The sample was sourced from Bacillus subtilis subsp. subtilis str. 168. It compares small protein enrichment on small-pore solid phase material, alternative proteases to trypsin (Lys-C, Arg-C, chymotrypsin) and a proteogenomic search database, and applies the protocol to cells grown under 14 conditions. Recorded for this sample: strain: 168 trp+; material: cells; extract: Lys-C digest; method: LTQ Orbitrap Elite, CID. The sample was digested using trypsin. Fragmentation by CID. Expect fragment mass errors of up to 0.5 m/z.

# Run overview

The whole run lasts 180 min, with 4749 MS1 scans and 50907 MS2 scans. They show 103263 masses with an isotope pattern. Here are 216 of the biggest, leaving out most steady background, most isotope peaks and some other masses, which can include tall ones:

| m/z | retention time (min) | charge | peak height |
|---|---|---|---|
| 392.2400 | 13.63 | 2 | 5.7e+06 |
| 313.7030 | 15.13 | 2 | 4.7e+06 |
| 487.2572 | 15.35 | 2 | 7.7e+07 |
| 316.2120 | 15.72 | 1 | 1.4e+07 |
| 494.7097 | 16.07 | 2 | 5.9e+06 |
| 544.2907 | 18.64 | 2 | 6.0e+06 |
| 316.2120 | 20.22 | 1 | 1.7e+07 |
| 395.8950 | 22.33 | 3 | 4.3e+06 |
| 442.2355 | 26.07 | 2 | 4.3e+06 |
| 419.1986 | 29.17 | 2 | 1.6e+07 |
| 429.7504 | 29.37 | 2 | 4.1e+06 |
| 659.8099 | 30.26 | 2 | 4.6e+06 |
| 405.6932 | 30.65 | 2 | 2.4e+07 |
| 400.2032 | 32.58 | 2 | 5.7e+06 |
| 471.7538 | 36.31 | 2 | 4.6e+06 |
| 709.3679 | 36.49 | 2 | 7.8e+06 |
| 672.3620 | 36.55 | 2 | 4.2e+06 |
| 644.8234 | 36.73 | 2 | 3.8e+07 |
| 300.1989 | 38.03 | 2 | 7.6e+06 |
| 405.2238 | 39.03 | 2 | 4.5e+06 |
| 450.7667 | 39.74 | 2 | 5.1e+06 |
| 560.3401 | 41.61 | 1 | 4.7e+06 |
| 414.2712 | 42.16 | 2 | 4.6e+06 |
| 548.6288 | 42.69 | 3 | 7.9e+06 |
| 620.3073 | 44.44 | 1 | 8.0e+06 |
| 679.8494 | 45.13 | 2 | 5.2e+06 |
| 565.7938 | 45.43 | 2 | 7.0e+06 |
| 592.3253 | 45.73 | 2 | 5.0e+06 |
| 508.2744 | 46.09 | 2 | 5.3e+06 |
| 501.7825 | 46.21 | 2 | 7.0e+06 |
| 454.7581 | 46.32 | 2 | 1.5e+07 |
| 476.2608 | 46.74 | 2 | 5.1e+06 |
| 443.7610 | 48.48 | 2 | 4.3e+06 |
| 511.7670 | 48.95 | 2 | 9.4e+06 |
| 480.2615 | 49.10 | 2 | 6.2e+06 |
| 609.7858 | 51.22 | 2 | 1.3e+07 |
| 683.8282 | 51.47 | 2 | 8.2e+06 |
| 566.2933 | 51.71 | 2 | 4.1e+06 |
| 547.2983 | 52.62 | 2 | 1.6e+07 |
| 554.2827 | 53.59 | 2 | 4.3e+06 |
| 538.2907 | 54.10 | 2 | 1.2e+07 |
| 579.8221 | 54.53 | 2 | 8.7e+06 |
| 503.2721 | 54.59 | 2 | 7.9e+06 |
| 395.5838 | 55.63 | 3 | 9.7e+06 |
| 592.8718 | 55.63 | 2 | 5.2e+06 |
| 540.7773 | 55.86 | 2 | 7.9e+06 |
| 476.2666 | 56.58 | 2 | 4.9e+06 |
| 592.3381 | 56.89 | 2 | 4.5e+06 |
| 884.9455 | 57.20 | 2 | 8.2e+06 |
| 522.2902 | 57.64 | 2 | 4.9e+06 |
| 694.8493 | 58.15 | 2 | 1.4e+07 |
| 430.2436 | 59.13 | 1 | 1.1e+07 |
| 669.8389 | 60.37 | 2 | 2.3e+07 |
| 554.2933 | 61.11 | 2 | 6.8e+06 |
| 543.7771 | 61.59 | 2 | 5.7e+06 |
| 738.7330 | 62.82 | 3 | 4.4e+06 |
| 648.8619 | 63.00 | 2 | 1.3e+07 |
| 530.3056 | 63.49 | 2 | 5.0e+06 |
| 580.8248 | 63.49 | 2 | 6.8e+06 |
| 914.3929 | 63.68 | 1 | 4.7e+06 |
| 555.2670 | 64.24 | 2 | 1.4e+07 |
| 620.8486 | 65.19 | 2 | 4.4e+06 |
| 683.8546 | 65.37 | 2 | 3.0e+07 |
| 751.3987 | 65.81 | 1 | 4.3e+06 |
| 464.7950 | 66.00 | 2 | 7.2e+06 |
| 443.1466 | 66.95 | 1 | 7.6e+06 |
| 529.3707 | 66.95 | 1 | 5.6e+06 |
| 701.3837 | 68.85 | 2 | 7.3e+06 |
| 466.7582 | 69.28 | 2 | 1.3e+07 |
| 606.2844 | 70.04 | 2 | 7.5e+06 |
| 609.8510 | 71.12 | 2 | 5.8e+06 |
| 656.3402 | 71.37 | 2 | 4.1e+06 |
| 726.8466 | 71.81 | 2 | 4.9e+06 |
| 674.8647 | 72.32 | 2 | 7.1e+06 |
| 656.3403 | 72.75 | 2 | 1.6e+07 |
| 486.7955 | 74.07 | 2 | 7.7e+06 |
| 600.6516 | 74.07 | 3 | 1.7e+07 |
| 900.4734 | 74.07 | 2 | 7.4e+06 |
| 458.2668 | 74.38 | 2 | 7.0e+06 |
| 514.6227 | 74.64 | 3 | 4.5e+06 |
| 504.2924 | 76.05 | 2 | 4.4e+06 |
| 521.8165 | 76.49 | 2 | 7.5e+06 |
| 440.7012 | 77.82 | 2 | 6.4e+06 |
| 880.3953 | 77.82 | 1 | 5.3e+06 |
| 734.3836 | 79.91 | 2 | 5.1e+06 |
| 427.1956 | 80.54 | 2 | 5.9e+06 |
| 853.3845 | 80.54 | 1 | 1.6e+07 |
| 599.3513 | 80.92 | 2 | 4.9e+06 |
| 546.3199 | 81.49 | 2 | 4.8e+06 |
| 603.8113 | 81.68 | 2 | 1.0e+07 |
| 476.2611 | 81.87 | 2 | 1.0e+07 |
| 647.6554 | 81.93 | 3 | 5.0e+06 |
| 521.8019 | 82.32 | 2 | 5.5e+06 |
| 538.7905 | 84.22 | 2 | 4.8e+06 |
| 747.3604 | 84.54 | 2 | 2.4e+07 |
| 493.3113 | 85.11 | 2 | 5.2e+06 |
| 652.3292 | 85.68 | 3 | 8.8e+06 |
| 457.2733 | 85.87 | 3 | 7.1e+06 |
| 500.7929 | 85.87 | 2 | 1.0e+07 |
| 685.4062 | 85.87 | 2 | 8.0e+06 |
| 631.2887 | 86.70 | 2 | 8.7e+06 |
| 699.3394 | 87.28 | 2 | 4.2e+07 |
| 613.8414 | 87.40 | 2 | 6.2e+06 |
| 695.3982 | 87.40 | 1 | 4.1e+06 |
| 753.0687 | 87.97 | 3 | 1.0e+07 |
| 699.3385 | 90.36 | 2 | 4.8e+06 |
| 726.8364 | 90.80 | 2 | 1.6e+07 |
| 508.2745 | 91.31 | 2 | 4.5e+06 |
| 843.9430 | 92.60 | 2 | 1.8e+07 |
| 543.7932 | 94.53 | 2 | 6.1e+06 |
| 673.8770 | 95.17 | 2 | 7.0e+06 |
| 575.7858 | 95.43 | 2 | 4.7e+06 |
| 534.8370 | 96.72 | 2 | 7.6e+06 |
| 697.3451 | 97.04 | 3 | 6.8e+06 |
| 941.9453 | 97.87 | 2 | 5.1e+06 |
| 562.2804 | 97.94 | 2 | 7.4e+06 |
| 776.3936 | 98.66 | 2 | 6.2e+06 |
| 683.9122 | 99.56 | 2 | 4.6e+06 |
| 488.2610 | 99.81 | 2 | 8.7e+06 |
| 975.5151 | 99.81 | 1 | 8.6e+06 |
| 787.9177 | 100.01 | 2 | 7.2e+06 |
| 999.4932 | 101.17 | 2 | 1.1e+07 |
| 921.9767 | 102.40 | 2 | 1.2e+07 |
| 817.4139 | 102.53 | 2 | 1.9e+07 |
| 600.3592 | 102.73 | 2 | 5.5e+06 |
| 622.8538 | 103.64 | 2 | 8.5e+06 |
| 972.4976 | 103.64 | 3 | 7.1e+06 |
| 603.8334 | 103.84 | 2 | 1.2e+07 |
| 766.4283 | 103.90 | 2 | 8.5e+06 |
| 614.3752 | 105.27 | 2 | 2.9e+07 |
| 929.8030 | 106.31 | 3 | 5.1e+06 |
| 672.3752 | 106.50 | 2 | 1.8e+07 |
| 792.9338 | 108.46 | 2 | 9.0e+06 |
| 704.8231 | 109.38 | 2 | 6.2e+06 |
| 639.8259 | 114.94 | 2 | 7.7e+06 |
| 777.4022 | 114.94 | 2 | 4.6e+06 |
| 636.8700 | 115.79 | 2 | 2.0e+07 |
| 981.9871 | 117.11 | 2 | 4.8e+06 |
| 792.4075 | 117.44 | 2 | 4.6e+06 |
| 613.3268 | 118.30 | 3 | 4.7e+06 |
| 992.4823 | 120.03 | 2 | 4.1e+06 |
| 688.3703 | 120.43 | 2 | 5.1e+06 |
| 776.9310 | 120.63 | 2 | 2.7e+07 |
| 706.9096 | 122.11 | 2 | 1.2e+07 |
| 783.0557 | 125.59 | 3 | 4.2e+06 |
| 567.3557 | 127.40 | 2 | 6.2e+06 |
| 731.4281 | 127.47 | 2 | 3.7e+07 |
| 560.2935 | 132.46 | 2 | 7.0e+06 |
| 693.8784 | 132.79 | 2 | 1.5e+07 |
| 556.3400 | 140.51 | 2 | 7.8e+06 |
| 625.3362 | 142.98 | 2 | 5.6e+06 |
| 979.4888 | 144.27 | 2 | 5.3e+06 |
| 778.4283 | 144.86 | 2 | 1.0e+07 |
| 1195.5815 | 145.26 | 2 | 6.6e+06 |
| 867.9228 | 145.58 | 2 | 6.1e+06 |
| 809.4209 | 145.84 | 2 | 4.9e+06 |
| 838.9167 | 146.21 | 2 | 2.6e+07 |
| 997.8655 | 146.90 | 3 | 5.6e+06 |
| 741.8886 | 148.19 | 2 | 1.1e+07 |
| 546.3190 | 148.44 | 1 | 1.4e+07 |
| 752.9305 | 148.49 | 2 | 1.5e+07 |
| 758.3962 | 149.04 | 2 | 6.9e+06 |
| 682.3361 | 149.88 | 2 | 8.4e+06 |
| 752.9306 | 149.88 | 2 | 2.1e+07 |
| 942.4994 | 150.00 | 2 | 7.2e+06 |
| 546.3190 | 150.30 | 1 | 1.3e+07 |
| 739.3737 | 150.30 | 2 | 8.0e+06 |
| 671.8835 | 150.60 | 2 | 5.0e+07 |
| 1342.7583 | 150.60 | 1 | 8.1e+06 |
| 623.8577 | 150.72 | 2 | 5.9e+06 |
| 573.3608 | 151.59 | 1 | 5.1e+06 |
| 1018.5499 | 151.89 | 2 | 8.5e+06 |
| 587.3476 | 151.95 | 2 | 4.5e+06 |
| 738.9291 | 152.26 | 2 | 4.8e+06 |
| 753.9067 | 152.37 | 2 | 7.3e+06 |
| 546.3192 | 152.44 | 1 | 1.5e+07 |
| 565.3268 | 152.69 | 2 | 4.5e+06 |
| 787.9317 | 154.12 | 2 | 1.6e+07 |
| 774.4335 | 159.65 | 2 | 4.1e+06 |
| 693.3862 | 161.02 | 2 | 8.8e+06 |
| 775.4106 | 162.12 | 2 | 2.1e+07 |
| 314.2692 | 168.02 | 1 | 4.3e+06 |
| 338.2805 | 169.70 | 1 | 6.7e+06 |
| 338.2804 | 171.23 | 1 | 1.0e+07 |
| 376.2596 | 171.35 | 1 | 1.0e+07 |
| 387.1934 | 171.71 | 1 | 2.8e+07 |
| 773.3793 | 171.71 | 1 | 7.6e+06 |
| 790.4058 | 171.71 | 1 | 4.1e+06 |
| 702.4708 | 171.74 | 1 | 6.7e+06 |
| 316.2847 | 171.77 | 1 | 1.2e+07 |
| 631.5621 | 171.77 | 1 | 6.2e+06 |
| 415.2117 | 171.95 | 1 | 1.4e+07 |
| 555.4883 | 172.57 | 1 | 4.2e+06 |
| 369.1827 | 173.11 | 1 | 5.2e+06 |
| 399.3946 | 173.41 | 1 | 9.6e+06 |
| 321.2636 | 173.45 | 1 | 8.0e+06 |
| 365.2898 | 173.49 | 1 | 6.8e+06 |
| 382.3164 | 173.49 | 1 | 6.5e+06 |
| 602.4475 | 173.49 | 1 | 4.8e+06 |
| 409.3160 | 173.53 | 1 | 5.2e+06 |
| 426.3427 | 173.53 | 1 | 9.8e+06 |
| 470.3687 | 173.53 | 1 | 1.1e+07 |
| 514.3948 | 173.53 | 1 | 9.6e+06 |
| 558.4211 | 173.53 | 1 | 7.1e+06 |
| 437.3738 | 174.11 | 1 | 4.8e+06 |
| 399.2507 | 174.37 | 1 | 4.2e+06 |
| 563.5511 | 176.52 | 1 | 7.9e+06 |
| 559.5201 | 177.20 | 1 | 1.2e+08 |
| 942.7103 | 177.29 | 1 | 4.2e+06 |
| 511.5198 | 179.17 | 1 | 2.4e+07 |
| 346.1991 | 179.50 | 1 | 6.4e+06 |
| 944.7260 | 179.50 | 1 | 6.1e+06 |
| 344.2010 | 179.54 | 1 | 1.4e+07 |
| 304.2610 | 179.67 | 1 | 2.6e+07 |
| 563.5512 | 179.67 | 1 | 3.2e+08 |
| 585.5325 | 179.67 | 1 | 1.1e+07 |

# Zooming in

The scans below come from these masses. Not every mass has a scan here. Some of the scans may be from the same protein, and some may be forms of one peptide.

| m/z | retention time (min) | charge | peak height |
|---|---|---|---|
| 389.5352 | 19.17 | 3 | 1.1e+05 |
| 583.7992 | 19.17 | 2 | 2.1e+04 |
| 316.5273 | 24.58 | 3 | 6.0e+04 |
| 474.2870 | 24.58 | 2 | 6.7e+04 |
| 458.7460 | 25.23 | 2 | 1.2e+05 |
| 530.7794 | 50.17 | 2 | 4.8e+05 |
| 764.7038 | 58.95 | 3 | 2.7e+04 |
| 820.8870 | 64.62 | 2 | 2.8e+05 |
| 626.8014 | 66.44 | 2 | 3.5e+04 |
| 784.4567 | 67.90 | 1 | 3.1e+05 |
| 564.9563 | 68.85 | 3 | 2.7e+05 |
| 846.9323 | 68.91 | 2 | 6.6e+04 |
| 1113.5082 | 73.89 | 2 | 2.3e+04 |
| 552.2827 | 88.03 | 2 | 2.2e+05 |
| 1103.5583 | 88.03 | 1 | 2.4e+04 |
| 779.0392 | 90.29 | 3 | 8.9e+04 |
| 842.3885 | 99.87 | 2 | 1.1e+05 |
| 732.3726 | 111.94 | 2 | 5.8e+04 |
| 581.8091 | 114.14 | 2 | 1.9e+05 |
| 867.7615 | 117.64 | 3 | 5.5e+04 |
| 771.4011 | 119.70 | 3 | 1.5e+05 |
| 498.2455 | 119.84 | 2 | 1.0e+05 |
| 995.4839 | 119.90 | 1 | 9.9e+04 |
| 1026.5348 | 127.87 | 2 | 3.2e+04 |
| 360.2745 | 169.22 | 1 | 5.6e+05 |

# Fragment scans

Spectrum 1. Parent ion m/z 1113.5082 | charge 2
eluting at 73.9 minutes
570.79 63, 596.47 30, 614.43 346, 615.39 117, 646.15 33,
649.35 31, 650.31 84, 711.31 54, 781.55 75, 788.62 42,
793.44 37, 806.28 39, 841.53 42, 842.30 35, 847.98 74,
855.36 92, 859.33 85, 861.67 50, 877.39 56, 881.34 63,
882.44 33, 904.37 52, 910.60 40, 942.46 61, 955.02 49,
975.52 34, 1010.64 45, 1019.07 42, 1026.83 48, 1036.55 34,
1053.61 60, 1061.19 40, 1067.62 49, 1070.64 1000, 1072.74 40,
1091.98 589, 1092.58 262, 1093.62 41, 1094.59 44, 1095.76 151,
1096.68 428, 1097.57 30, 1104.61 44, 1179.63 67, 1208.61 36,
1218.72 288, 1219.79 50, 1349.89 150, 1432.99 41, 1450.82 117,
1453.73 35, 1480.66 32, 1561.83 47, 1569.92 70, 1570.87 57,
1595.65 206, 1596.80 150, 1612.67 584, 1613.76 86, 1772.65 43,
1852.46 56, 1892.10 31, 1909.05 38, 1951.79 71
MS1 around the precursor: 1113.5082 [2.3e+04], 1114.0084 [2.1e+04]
Putative IDs:
1. (+43.01)-METNEQTMPTKYDPAAVEK - 35%
From: Valine--tRNA ligase (valS, Q05873), if the peptide is right
Peak labels:
596.47: y6-H2O+
614.43: y6+
615.39: y6+ M+1
855.36: b14++
859.33: b7-H2O+
877.39: b7+
1218.72: y11+
1219.79: y11+ M+1
1349.89: y12+
1450.82: y13+
1480.66: b12-NH3+
1561.83: y14-NH3+
1595.65: b13-NH3+
1596.80: b13-NH3+ M+1
1612.67: b13+
1613.76: b13+ M+1

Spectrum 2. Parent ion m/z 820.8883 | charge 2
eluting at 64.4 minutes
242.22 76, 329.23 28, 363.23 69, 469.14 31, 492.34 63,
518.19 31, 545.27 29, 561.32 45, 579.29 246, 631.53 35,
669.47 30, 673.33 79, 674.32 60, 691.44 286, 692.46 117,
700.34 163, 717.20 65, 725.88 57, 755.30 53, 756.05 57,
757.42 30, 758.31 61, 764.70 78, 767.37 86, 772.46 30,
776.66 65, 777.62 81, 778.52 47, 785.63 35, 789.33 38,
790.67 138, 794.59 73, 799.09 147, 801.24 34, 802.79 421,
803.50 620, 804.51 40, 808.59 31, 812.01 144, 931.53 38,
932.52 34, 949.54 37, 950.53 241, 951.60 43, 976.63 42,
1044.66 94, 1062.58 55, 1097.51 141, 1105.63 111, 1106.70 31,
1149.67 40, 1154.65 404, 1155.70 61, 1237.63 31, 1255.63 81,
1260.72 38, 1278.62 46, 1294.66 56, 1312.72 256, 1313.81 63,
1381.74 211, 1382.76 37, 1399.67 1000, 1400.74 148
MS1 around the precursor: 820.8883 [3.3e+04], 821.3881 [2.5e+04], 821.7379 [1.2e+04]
Putative IDs:
1. LQSGTGFEELSESEK - 99%
From: FMN-dependent NADH:quinone oxidoreductase 2 (azoR2, O32224)
Peak labels:
242.22: b2+
329.23: b3+
363.23: y3+
492.34: y4+
561.32: y5-H2O+
579.29: y5+
673.33: b7-H2O+
691.44: b7+
692.46: y6+
700.34: y13++
803.50: b8-NH3+ or y7-H2O+
812.01: precursor-H2O++
931.53: b9-H2O+
949.54: b9+
950.53: y8+
951.60: y8+ M+1
1044.66: b10-H2O+
1062.58: b10+
1097.51: y9+
1149.67: b11+
1154.65: y10+
1155.70: y10+ M+1
1237.63: y11-H2O+
1255.63: y11+
1260.72: b12-H2O+
1278.62: b12+
1294.66: y12-H2O+
1312.72: y12+
1313.81: y12+ M+1
1381.74: y13-H2O+
1399.67: y13+
1400.74: y13+ M+1

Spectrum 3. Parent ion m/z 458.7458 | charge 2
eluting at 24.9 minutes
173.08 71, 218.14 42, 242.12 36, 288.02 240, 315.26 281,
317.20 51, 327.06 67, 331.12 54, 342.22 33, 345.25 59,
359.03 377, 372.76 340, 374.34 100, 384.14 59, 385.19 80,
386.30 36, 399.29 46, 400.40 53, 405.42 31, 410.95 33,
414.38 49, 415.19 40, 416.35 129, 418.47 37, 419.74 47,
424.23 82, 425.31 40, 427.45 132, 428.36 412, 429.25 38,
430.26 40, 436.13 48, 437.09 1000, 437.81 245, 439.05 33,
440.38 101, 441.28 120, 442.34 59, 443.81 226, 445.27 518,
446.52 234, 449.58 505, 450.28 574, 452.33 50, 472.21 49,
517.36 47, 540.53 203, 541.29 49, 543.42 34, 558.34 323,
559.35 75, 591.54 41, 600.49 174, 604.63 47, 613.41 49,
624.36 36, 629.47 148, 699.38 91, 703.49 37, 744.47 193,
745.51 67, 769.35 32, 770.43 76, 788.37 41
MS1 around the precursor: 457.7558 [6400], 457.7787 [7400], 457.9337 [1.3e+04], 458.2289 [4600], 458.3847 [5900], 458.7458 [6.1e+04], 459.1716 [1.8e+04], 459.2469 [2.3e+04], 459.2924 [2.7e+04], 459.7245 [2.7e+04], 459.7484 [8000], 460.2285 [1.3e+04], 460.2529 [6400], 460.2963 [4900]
Putative IDs:
1. (+43.01)-EDAIARAK - 90%
From: FMN-dependent NADH:quinone oxidoreductase 2 (azoR2, O32224)
Peak labels:
173.08: b1+
218.14: y2+
288.02: b2+
315.26: y6++
331.12: a3+
359.03: b3+
372.76: y7++
374.34: y3+
445.27: y4+
449.58: precursor-H2O++
472.21: b4+
558.34: y5+
559.35: y5+ M+1
629.47: y6+
699.38: b6+
744.47: y7+
745.51: y7+ M+1
770.43: b7+

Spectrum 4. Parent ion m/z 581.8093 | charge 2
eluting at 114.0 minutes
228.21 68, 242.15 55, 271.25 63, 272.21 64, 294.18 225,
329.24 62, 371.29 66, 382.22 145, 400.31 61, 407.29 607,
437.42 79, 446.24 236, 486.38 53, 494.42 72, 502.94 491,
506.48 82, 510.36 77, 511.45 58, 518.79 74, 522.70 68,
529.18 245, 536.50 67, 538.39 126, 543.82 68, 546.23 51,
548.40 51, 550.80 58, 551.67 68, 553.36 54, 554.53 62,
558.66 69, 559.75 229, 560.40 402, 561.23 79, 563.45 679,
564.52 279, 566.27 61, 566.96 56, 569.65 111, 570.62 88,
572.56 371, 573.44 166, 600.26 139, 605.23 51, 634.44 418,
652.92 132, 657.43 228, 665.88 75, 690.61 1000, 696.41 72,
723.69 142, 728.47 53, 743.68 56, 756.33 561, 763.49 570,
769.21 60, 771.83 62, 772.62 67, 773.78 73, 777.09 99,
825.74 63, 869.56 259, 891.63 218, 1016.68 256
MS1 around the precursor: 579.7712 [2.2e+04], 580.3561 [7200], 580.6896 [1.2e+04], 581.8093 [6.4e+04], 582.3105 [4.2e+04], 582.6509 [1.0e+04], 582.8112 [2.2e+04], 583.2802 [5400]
Putative IDs:
1. (+43.01)-DLQEAGVLFK - 85%
From: Valine--tRNA ligase (valS, Q05873)
Peak labels:
272.21: b2+
294.18: y2+
382.22: b3-H2O+
400.31: b3+
407.29: y3+
446.24: y8++
502.94: y9++
506.48: y4+
529.18: b4+
563.45: y5+
564.52: y5+ M+1
572.56: precursor-H2O++
600.26: b5+
634.44: y6+
657.43: b6+
756.33: b7+
763.49: y7+
869.56: b8+
891.63: y8+
1016.68: b9+

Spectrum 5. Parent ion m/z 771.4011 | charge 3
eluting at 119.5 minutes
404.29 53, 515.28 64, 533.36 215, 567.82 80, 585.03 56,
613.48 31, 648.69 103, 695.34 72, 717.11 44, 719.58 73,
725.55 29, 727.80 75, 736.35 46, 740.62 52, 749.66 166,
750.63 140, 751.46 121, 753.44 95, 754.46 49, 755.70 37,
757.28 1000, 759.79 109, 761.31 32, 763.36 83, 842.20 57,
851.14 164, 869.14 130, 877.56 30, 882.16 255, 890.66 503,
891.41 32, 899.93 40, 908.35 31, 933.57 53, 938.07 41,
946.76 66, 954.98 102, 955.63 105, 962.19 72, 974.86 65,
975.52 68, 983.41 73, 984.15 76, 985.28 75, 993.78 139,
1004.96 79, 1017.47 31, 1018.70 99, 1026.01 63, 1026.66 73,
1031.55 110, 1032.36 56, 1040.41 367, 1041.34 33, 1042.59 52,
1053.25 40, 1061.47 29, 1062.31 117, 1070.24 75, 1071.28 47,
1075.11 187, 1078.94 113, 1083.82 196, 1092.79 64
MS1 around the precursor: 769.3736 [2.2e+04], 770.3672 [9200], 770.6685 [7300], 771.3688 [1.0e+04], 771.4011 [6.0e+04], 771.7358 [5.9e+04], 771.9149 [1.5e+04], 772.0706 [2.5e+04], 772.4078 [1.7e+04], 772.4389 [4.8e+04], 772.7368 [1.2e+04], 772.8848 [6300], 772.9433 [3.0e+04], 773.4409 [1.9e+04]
Putative IDs:
1. (+43.01)-LGLGLDYSRERFTLDEGLSK - 75%
From: Valine--tRNA ligase (valS, Q05873), if the peptide is right
Peak labels:
404.29: y4+
533.36: y5+
851.14: y14++
890.66: b15++
954.98: b16++
993.78: y17++
1018.70: b9+
1040.41: b18++
1078.94: y19++
1083.82: b19++

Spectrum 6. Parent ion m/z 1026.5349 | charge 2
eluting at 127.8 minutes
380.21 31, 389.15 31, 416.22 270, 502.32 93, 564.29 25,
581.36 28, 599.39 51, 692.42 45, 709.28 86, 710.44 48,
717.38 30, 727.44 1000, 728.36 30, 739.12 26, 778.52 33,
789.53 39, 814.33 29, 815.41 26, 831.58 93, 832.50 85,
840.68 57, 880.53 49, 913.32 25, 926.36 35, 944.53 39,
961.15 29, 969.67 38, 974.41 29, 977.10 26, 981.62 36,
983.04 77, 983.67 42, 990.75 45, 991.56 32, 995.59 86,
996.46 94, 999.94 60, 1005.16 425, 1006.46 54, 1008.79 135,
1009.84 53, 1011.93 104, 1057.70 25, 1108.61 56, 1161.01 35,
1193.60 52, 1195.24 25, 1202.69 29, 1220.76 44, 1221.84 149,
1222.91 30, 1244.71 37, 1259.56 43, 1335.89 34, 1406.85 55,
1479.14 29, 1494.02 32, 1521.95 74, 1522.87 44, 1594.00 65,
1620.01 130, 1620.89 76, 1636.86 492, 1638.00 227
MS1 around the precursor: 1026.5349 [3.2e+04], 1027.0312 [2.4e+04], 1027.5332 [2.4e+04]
Putative IDs:
1. (+43.01)-GLIYRGEYIINWDPATK - 80%
From: Valine--tRNA ligase (valS, Q05873), if the peptide is right
Peak labels:
416.22: y4+
717.38: y6+
831.58: y7+
944.53: y8+
995.59: b8+
1057.70: y9+
1108.61: b9+
1202.69: y10-H2O+
1220.76: y10+
1221.84: b10+
1222.91: b10+ M+1
1335.89: b11+
1406.85: y12+
1521.95: b12+
1522.87: b12+ M+1
1620.01: b13-NH3+
1620.89: b13-NH3+ M+1
1636.86: b13+
1638.00: b13+ M+1

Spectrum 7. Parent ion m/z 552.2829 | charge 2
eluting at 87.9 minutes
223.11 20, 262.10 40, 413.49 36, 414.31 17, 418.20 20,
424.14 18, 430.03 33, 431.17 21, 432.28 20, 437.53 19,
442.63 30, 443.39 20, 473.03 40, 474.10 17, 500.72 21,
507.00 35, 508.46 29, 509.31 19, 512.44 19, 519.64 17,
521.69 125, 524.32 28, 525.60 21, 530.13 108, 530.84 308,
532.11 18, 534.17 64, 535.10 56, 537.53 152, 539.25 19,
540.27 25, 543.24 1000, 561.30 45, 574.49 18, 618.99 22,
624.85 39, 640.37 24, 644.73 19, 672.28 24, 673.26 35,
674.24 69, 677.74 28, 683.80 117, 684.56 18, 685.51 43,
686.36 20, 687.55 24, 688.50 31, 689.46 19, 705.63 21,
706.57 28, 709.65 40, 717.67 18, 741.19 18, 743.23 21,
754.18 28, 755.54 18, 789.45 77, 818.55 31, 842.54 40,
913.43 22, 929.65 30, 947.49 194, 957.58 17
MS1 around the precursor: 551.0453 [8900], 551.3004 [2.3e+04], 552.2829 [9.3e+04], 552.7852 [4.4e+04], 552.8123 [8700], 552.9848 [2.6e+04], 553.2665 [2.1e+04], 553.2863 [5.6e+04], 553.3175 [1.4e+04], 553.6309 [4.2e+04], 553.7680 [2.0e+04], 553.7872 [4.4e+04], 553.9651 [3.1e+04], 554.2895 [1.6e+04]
Putative IDs:
1. (+43.01)-IGTDIEAVDK - 90%
From: Valine--tRNA ligase (valS, Q05873)
Peak labels:
262.10: y2+
561.30: y5+
672.28: b6+
789.45: y7+
842.54: b8+
947.49: y9+

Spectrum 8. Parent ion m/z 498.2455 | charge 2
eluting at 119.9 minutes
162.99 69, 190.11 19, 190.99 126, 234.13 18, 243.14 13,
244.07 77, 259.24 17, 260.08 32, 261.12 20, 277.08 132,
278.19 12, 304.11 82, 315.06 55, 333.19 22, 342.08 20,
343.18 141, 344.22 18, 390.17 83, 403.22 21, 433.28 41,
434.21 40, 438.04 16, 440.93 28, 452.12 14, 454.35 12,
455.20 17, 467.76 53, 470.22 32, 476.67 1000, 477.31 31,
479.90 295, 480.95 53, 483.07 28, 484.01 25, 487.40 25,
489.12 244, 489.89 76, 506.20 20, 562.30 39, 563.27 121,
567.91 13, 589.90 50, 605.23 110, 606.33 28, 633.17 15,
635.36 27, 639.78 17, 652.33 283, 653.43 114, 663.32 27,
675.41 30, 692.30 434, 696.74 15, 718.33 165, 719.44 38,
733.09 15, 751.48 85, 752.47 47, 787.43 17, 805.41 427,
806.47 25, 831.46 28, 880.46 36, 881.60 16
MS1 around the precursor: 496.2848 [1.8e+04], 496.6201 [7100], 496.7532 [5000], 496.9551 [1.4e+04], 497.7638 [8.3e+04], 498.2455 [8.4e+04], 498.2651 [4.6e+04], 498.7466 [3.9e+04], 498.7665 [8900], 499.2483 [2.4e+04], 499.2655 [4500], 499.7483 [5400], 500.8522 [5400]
Putative IDs:
1. (+43.01)-FLEETWK - 85%
From: Valine--tRNA ligase (valS, Q05873)
Peak labels:
162.99: a1+
190.99: b1+
304.11: b2+
333.19: y2+
403.22: y6++
433.28: b3+
434.21: y3+
489.12: precursor-H2O++
562.30: b4+
563.27: y4+
635.36: a5+
663.32: b5+
692.30: y5+
805.41: y6+
806.47: y6+ M+1
831.46: b6-H2O+

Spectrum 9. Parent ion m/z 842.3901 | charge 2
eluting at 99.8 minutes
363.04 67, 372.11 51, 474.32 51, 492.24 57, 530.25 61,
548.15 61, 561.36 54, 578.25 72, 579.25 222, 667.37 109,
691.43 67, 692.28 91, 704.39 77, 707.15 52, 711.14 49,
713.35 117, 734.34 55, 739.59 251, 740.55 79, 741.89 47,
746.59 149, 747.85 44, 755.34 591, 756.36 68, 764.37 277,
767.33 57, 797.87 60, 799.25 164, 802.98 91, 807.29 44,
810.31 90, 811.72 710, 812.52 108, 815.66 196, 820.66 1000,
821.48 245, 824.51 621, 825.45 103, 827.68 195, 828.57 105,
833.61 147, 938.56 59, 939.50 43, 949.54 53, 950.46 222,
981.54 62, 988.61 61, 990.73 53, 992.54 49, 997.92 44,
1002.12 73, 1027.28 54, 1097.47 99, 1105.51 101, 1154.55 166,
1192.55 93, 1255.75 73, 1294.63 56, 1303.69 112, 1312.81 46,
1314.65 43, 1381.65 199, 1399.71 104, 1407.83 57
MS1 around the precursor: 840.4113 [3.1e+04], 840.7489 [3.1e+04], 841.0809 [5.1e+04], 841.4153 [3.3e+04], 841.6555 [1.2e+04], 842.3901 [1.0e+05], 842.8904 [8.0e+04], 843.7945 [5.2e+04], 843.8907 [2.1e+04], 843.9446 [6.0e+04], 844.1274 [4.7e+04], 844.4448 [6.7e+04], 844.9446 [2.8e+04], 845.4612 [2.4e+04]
Relative to scan 2, this peptide measures about 43.00 Da heavier. Recurring here: scan 2's y4+, y5+, y6+, y8+, y9+, y10+ and y13+. Shifted by that mass: that scan's b3+ to 372.11, b7+ to 734.34, b9+ to 992.54, b10+ to 1105.51, b11+ to 1192.55.
Putative IDs:
1. (+43.01)-LQSGTGFEELSESEK - 90%
From: FMN-dependent NADH:quinone oxidoreductase 2 (azoR2, O32224)
Peak labels:
372.11: b3+
474.32: y4-H2O+
492.24: y4+
530.25: b5+
561.36: y5-H2O+
579.25: y5+
692.28: y6+
734.34: b7+
755.34: y14-H2O++
764.37: y14++
833.61: precursor-H2O++
950.46: y8+
992.54: b9+
1097.47: y9+
1105.51: b10+
1154.55: y10+
1192.55: b11+
1294.63: y12-H2O+
1303.69: b12-H2O+
1381.65: y13-H2O+
1399.71: y13+

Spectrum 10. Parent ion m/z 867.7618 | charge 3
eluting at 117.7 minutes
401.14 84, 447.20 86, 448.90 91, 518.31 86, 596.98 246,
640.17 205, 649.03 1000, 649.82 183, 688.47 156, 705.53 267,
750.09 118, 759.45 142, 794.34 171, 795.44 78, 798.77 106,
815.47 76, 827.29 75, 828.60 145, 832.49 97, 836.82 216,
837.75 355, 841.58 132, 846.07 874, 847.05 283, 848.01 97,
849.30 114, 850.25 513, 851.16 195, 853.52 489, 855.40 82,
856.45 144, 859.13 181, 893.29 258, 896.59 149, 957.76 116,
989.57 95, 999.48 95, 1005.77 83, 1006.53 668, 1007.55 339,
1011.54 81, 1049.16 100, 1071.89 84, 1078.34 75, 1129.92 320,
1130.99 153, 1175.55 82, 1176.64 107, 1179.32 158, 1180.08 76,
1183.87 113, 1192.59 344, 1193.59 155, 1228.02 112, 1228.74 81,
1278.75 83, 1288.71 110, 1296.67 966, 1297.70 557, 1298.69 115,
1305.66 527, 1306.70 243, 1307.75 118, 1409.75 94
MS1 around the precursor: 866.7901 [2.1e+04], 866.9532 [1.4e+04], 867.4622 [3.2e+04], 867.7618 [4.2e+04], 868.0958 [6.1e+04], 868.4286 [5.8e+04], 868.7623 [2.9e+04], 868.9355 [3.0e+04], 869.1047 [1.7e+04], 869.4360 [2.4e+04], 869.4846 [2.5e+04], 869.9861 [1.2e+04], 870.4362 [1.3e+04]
Putative IDs:
1. (+43.01)-RMQGYDVLWLPGMDHAGIATQAK - 65%
From: Valine--tRNA ligase (valS, Q05873), if the peptide is right
Peak labels:
447.20: y4+ or b7++
448.90: y9++
518.31: y5+
596.98: b9++
649.03: y13++
688.47: y7+
705.53: y14++
759.45: y8+
794.34: b6+
795.44: b6+ M+1
798.77: y15++
846.07: y16-H2O++
853.52: b14++
893.29: b7+
896.59: y9+
957.76: b16++
1006.53: b8+
1007.55: b8+ M+1
1011.54: y10+
1078.34: b19++
1175.55: b9-NH3+
1192.59: b9+ or b21++
1228.02: b22++
1296.67: y13+
1297.70: y13+ M+1
1305.66: b10+
1306.70: b10+ M+1
1409.75: y14+

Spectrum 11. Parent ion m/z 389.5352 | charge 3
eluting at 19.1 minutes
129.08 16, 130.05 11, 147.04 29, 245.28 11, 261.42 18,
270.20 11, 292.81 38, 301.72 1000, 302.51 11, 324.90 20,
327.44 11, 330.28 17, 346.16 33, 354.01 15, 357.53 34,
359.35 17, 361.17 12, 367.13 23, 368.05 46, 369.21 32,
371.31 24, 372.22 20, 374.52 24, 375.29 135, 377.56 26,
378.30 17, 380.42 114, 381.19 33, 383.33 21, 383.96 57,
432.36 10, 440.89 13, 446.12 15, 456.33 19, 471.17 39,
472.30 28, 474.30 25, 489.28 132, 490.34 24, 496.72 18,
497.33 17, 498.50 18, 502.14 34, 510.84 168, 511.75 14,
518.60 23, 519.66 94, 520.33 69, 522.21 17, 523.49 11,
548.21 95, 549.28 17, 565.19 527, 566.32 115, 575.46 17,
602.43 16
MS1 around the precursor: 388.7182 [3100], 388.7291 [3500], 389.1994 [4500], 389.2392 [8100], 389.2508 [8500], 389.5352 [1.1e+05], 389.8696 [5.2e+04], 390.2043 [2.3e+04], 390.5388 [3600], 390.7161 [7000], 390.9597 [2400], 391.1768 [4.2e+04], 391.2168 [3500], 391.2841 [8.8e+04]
Putative IDs:
1. (+43.01)-SRYDLGREK - 90%
From: Valine--tRNA ligase (valS, Q05873)
Peak labels:
147.04: y1+
301.72: y5++
489.28: y4+
490.34: y4+ M+1
510.84: b8++
548.21: b4-NH3+
549.28: b4-NH3+ M+1
565.19: b4+
566.32: b4+ M+1

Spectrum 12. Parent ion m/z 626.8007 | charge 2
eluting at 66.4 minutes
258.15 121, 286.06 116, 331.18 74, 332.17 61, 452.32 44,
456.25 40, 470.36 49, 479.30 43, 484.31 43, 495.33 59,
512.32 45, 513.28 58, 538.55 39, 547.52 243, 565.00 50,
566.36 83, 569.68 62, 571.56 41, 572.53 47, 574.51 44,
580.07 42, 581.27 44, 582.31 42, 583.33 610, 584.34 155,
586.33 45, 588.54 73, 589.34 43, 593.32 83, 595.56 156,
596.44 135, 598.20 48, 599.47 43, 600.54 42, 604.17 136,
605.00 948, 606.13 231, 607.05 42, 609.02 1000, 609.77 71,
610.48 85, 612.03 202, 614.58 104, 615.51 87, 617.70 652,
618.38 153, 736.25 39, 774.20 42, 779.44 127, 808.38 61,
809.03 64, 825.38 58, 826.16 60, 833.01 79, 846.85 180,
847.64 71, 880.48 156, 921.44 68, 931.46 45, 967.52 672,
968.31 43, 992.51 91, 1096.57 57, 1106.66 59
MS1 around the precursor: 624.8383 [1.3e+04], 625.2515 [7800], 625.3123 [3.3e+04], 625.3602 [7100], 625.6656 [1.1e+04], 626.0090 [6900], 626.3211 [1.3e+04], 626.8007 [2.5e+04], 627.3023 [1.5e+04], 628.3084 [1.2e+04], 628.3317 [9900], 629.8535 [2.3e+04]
Putative IDs:
1. (+57.02)-VESTWNFANK - 80%
From: Valine--tRNA ligase (valS, Q05873), if the peptide is right
Peak labels:
258.15: a2+
286.06: b2+
456.25: b4-H2O+
479.30: y4+
484.31: y8++
593.32: y5+
617.70: precursor-H2O++
779.44: y6+
880.48: y7+
921.44: b7+
967.52: y8+
992.51: b8+
1096.57: y9+
1106.66: b9+

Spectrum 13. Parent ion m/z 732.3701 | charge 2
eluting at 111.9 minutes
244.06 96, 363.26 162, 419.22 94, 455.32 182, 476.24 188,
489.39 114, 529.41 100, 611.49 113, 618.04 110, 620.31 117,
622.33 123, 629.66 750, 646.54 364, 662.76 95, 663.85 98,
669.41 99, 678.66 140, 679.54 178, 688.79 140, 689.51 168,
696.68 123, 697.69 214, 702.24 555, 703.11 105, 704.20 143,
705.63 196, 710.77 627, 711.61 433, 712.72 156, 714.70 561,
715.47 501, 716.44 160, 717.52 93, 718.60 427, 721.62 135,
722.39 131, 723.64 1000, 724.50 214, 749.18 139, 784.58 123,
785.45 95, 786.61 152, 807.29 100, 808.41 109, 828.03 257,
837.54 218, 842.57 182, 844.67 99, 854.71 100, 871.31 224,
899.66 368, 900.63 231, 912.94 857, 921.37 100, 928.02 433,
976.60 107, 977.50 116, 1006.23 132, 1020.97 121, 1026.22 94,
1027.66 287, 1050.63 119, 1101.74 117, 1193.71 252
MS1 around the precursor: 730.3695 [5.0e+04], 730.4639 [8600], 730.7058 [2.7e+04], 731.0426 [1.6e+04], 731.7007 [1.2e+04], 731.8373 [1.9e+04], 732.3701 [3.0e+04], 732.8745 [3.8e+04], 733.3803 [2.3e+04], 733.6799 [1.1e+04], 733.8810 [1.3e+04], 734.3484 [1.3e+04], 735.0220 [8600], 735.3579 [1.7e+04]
Putative IDs:
1. (+43.01)-YTEQGPVGLLTDK - 65%
From: FMN-dependent NADH:quinone oxidoreductase 2 (azoR2, O32224), if the peptide is right
Peak labels:
363.26: y3+
419.22: b3-H2O+
476.24: y4+
622.33: b5+
629.66: y12++
646.54: y6+
723.64: precursor-H2O++
842.57: y8+
899.66: y9+
900.63: y9+ M+1
1027.66: y10+
1101.74: b10+

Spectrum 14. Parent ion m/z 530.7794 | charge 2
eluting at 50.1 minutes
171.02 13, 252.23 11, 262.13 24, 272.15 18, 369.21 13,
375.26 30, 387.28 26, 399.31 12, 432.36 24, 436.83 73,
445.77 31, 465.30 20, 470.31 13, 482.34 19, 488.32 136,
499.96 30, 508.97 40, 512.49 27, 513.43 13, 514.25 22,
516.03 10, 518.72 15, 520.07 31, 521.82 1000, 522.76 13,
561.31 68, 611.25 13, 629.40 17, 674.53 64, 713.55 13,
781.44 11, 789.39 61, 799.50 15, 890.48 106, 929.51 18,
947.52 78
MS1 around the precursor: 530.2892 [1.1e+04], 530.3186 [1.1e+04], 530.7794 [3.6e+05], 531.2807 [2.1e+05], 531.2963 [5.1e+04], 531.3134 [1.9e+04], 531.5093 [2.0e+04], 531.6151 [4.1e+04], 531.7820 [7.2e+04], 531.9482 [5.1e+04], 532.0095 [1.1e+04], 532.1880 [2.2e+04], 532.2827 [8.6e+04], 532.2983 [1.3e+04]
Relative to scan 7, this peptide measures about 43.01 Da lighter. Shared peaks include scan 7's y2+, y5+, y7+ and y9+. Shifted by that mass: scan 7's b6+ to 629.40, b8+ to 799.50.
Putative IDs:
1. IGTDIEAVDK - 99%
From: Valine--tRNA ligase (valS, Q05873)
Peak labels:
262.13: y2+
387.28: b4+
432.36: y4+
436.83: y8-H2O++
445.77: y8++
465.30: y9-H2O++
482.34: b5-H2O+
521.82: precursor-H2O++
561.31: y5+
629.40: b6+
674.53: y6+
781.44: b8-H2O+
789.39: y7+
799.50: b8+
890.48: y8+
947.52: y9+

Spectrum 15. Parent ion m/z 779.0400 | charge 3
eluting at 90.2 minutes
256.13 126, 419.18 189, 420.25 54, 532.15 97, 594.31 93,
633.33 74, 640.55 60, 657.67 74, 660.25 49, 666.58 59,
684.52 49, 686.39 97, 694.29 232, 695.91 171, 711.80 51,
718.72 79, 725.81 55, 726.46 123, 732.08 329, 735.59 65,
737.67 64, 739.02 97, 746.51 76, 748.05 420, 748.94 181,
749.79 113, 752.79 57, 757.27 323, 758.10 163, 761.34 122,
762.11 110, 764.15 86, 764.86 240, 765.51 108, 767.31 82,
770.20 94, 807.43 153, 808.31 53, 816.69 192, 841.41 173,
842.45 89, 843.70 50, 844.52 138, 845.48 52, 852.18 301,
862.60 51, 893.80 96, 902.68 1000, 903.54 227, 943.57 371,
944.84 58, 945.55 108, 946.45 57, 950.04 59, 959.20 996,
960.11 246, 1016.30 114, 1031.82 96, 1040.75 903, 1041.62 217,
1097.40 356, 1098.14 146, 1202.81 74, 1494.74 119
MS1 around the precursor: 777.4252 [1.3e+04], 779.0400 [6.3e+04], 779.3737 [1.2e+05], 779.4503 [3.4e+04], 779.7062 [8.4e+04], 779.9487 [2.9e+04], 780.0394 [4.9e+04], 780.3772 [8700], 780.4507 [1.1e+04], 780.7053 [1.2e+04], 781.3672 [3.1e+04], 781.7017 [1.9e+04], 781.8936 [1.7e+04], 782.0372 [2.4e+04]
Putative IDs:
1. (+43.01)-VLYITAHPHDEATSYSMATGK - 80%
From: FMN-dependent NADH:quinone oxidoreductase 2 (azoR2, O32224), if the peptide is right
Peak labels:
256.13: b2+
419.18: b3+
420.25: b3+ M+1
532.15: b4+
594.31: y6+
633.33: b5+
660.25: b11++
686.39: b6-H2O+
694.29: y19+++
695.91: b12++
732.08: y20+++
739.02: y14-H2O++
746.51: b13++
748.05: y14++
757.27: y7+
758.10: y7+ M+1
807.43: y15-H2O++
816.69: y15++
841.41: b7+
842.45: b7+ M+1
844.52: y8+
845.48: y8+ M+1
852.18: y16++
862.60: b15-H2O++
902.68: y17++
945.55: y9+
946.45: y9+ M+1
950.04: y18-H2O++
959.20: y18++
1016.30: y10+ or b18++
1040.75: y19++
1097.40: y20++
1494.74: y14+

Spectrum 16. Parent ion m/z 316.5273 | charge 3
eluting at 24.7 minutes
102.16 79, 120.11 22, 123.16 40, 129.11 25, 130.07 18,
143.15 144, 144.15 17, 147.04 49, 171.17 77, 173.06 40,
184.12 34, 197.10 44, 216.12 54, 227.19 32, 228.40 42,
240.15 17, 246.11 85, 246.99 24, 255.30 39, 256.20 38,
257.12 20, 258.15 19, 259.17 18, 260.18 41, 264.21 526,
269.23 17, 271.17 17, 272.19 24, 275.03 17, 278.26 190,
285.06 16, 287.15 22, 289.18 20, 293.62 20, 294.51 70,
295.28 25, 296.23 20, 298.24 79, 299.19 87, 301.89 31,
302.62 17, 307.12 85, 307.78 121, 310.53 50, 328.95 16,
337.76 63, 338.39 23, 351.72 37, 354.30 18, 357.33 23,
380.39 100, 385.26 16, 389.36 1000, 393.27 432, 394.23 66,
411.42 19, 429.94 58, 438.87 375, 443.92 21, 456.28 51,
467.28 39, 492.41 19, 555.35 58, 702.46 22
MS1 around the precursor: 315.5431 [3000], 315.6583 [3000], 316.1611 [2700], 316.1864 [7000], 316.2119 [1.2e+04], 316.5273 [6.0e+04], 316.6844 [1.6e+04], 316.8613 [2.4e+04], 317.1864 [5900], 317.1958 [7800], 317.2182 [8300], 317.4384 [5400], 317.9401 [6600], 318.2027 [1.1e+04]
Putative IDs:
1. AVREVFVK - 99%
From: Valine--tRNA ligase (valS, Q05873)
Peak labels:
120.11: imm. F
129.11: y1-H2O+
143.15: a2+
147.04: y1+
171.17: b2+
246.11: y2+
278.26: b5++
299.19: a3+
351.72: b6++
380.39: y6-H2O++
389.36: y6++
393.27: y3+
394.23: y3+ M+1
438.87: y7++
456.28: b4+
555.35: b5+
702.46: b6+

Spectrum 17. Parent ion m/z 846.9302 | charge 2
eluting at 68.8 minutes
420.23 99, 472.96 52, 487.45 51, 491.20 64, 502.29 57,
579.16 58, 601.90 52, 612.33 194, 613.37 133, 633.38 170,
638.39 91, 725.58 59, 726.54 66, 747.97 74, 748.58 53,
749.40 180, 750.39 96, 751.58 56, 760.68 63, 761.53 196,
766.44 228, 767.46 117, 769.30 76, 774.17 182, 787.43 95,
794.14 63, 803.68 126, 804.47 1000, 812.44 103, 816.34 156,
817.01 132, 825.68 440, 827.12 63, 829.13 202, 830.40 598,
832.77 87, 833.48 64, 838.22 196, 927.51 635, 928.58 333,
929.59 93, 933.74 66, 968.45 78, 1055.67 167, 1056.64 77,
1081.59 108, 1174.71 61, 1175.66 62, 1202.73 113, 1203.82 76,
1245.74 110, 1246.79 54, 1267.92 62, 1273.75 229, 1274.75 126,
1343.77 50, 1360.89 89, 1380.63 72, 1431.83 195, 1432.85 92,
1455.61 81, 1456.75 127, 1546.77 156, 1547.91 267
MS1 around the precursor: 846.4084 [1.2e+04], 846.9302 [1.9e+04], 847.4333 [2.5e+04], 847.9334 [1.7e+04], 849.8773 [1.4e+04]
Putative IDs:
1. VGRLGELSDQFASADK - 99%
From: FMN-dependent NADH:quinone oxidoreductase 2 (azoR2, O32224)
Peak labels:
420.23: y4+
491.20: y5+
601.90: b11++
612.33: b6+
638.39: y6+
725.58: b7+
749.40: y7-NH3+
750.39: y7-NH3+ M+1
766.44: y7+
767.46: y7+ M+1
774.17: b15++
812.44: b8+
838.22: precursor-H2O++
927.51: b9+
928.58: b9+ M+1
968.45: y9+
1055.67: b10+
1056.64: b10+ M+1
1081.59: y10+
1174.71: a11+
1202.73: b11+
1203.82: b11+ M+1
1245.74: a12+
1273.75: b12+
1274.75: b12+ M+1
1343.77: b13-NH3+
1360.89: b13+
1380.63: y13+
1431.83: b14+
1432.85: b14+ M+1
1546.77: b15+

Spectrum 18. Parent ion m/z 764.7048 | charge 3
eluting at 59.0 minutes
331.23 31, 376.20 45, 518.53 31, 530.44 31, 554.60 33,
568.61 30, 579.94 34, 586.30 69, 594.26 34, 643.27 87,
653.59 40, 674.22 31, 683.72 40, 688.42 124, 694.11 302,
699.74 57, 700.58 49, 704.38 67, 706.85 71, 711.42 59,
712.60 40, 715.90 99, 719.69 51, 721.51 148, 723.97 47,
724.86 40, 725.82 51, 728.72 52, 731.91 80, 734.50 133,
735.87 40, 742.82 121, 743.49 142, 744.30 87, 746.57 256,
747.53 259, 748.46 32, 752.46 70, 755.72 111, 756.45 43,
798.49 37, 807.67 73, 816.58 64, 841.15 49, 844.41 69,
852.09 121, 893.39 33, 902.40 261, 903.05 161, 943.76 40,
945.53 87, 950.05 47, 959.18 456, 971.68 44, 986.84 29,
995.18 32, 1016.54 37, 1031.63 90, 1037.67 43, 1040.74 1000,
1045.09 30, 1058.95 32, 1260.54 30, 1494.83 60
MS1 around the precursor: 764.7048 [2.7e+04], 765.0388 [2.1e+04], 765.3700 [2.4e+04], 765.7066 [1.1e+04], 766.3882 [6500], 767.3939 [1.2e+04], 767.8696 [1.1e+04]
Putative IDs:
1. VLYITAHPHDEATSYSMATGK - 99%
From: FMN-dependent NADH:quinone oxidoreductase 2 (azoR2, O32224)
Peak labels:
594.26: y6+
643.27: b6-H2O+
688.42: y19-H2O+++ or y19-NH3+++
694.11: y19+++
715.90: b13-H2O++
798.49: b7+
816.58: y15++
844.41: y8+
852.09: y16++
902.40: y17++
945.53: y9+
959.18: y18++ or b17++
1016.54: y10+
1031.63: y19-H2O++
1040.74: y19++
1045.09: b19++
1260.54: y12+
1494.83: y14+

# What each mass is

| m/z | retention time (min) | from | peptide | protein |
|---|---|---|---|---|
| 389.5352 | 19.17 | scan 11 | (+43.01)-SRYDLGREK | valS |
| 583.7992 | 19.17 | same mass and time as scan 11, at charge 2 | (+43.01)-SRYDLGREK | valS |
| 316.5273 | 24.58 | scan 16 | AVREVFVK | valS |
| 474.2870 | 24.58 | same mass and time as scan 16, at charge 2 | AVREVFVK | valS |
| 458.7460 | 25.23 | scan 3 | (+43.01)-EDAIARAK | azoR2 |
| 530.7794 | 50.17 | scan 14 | IGTDIEAVDK | valS |
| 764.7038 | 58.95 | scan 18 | VLYITAHPHDEATSYSMATGK | azoR2 |
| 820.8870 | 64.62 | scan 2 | LQSGTGFEELSESEK | azoR2 |
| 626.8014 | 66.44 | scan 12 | (+57.02)-VESTWNFANK (uncertain) | valS, if the peptide is right |
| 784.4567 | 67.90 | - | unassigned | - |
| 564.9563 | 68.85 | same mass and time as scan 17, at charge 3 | VGRLGELSDQFASADK | azoR2 |
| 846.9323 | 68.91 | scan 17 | VGRLGELSDQFASADK | azoR2 |
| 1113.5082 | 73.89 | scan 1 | (+43.01)-METNEQTMPTKYDPAAVEK (only a guess) | valS, if the peptide is right |
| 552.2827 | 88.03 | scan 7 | (+43.01)-IGTDIEAVDK | valS |
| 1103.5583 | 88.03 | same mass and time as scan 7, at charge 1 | (+43.01)-IGTDIEAVDK | valS |
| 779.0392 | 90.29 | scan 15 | (+43.01)-VLYITAHPHDEATSYSMATGK (uncertain) | azoR2, if the peptide is right |
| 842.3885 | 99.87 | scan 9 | (+43.01)-LQSGTGFEELSESEK | azoR2 |
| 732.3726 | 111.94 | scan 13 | (+43.01)-YTEQGPVGLLTDK (uncertain) | azoR2, if the peptide is right |
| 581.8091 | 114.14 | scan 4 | (+43.01)-DLQEAGVLFK | valS |
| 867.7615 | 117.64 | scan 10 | (+43.01)-RMQGYDVLWLPGMDHAGIATQAK (uncertain) | valS, if the peptide is right |
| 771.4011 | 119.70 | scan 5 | (+43.01)-LGLGLDYSRERFTLDEGLSK (uncertain) | valS, if the peptide is right |
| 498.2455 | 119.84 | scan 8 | (+43.01)-FLEETWK | valS |
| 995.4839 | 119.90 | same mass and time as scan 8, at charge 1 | (+43.01)-FLEETWK | valS |
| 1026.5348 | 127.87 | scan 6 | (+43.01)-GLIYRGEYIINWDPATK (uncertain) | valS, if the peptide is right |
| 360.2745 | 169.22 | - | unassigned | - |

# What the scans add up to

- Scans 2, 3, 9, 17 and 18: 4 peptides of FMN-dependent NADH:quinone oxidoreductase 2 (azoR2, O32224). These scans cover residues 4-24, 63-77, 80-95 and 198-205 of its 211 residues. Scans 13 and 15 may belong here too.
- Scans 4, 7, 8, 11, 14 and 16: 5 peptides of Valine--tRNA ligase (valS, Q05873). These scans cover residues 107-122, 158-165, 329-338 and 785-794 of its 880 residues. Scans 1, 5, 6, 10 and 12 may belong here too.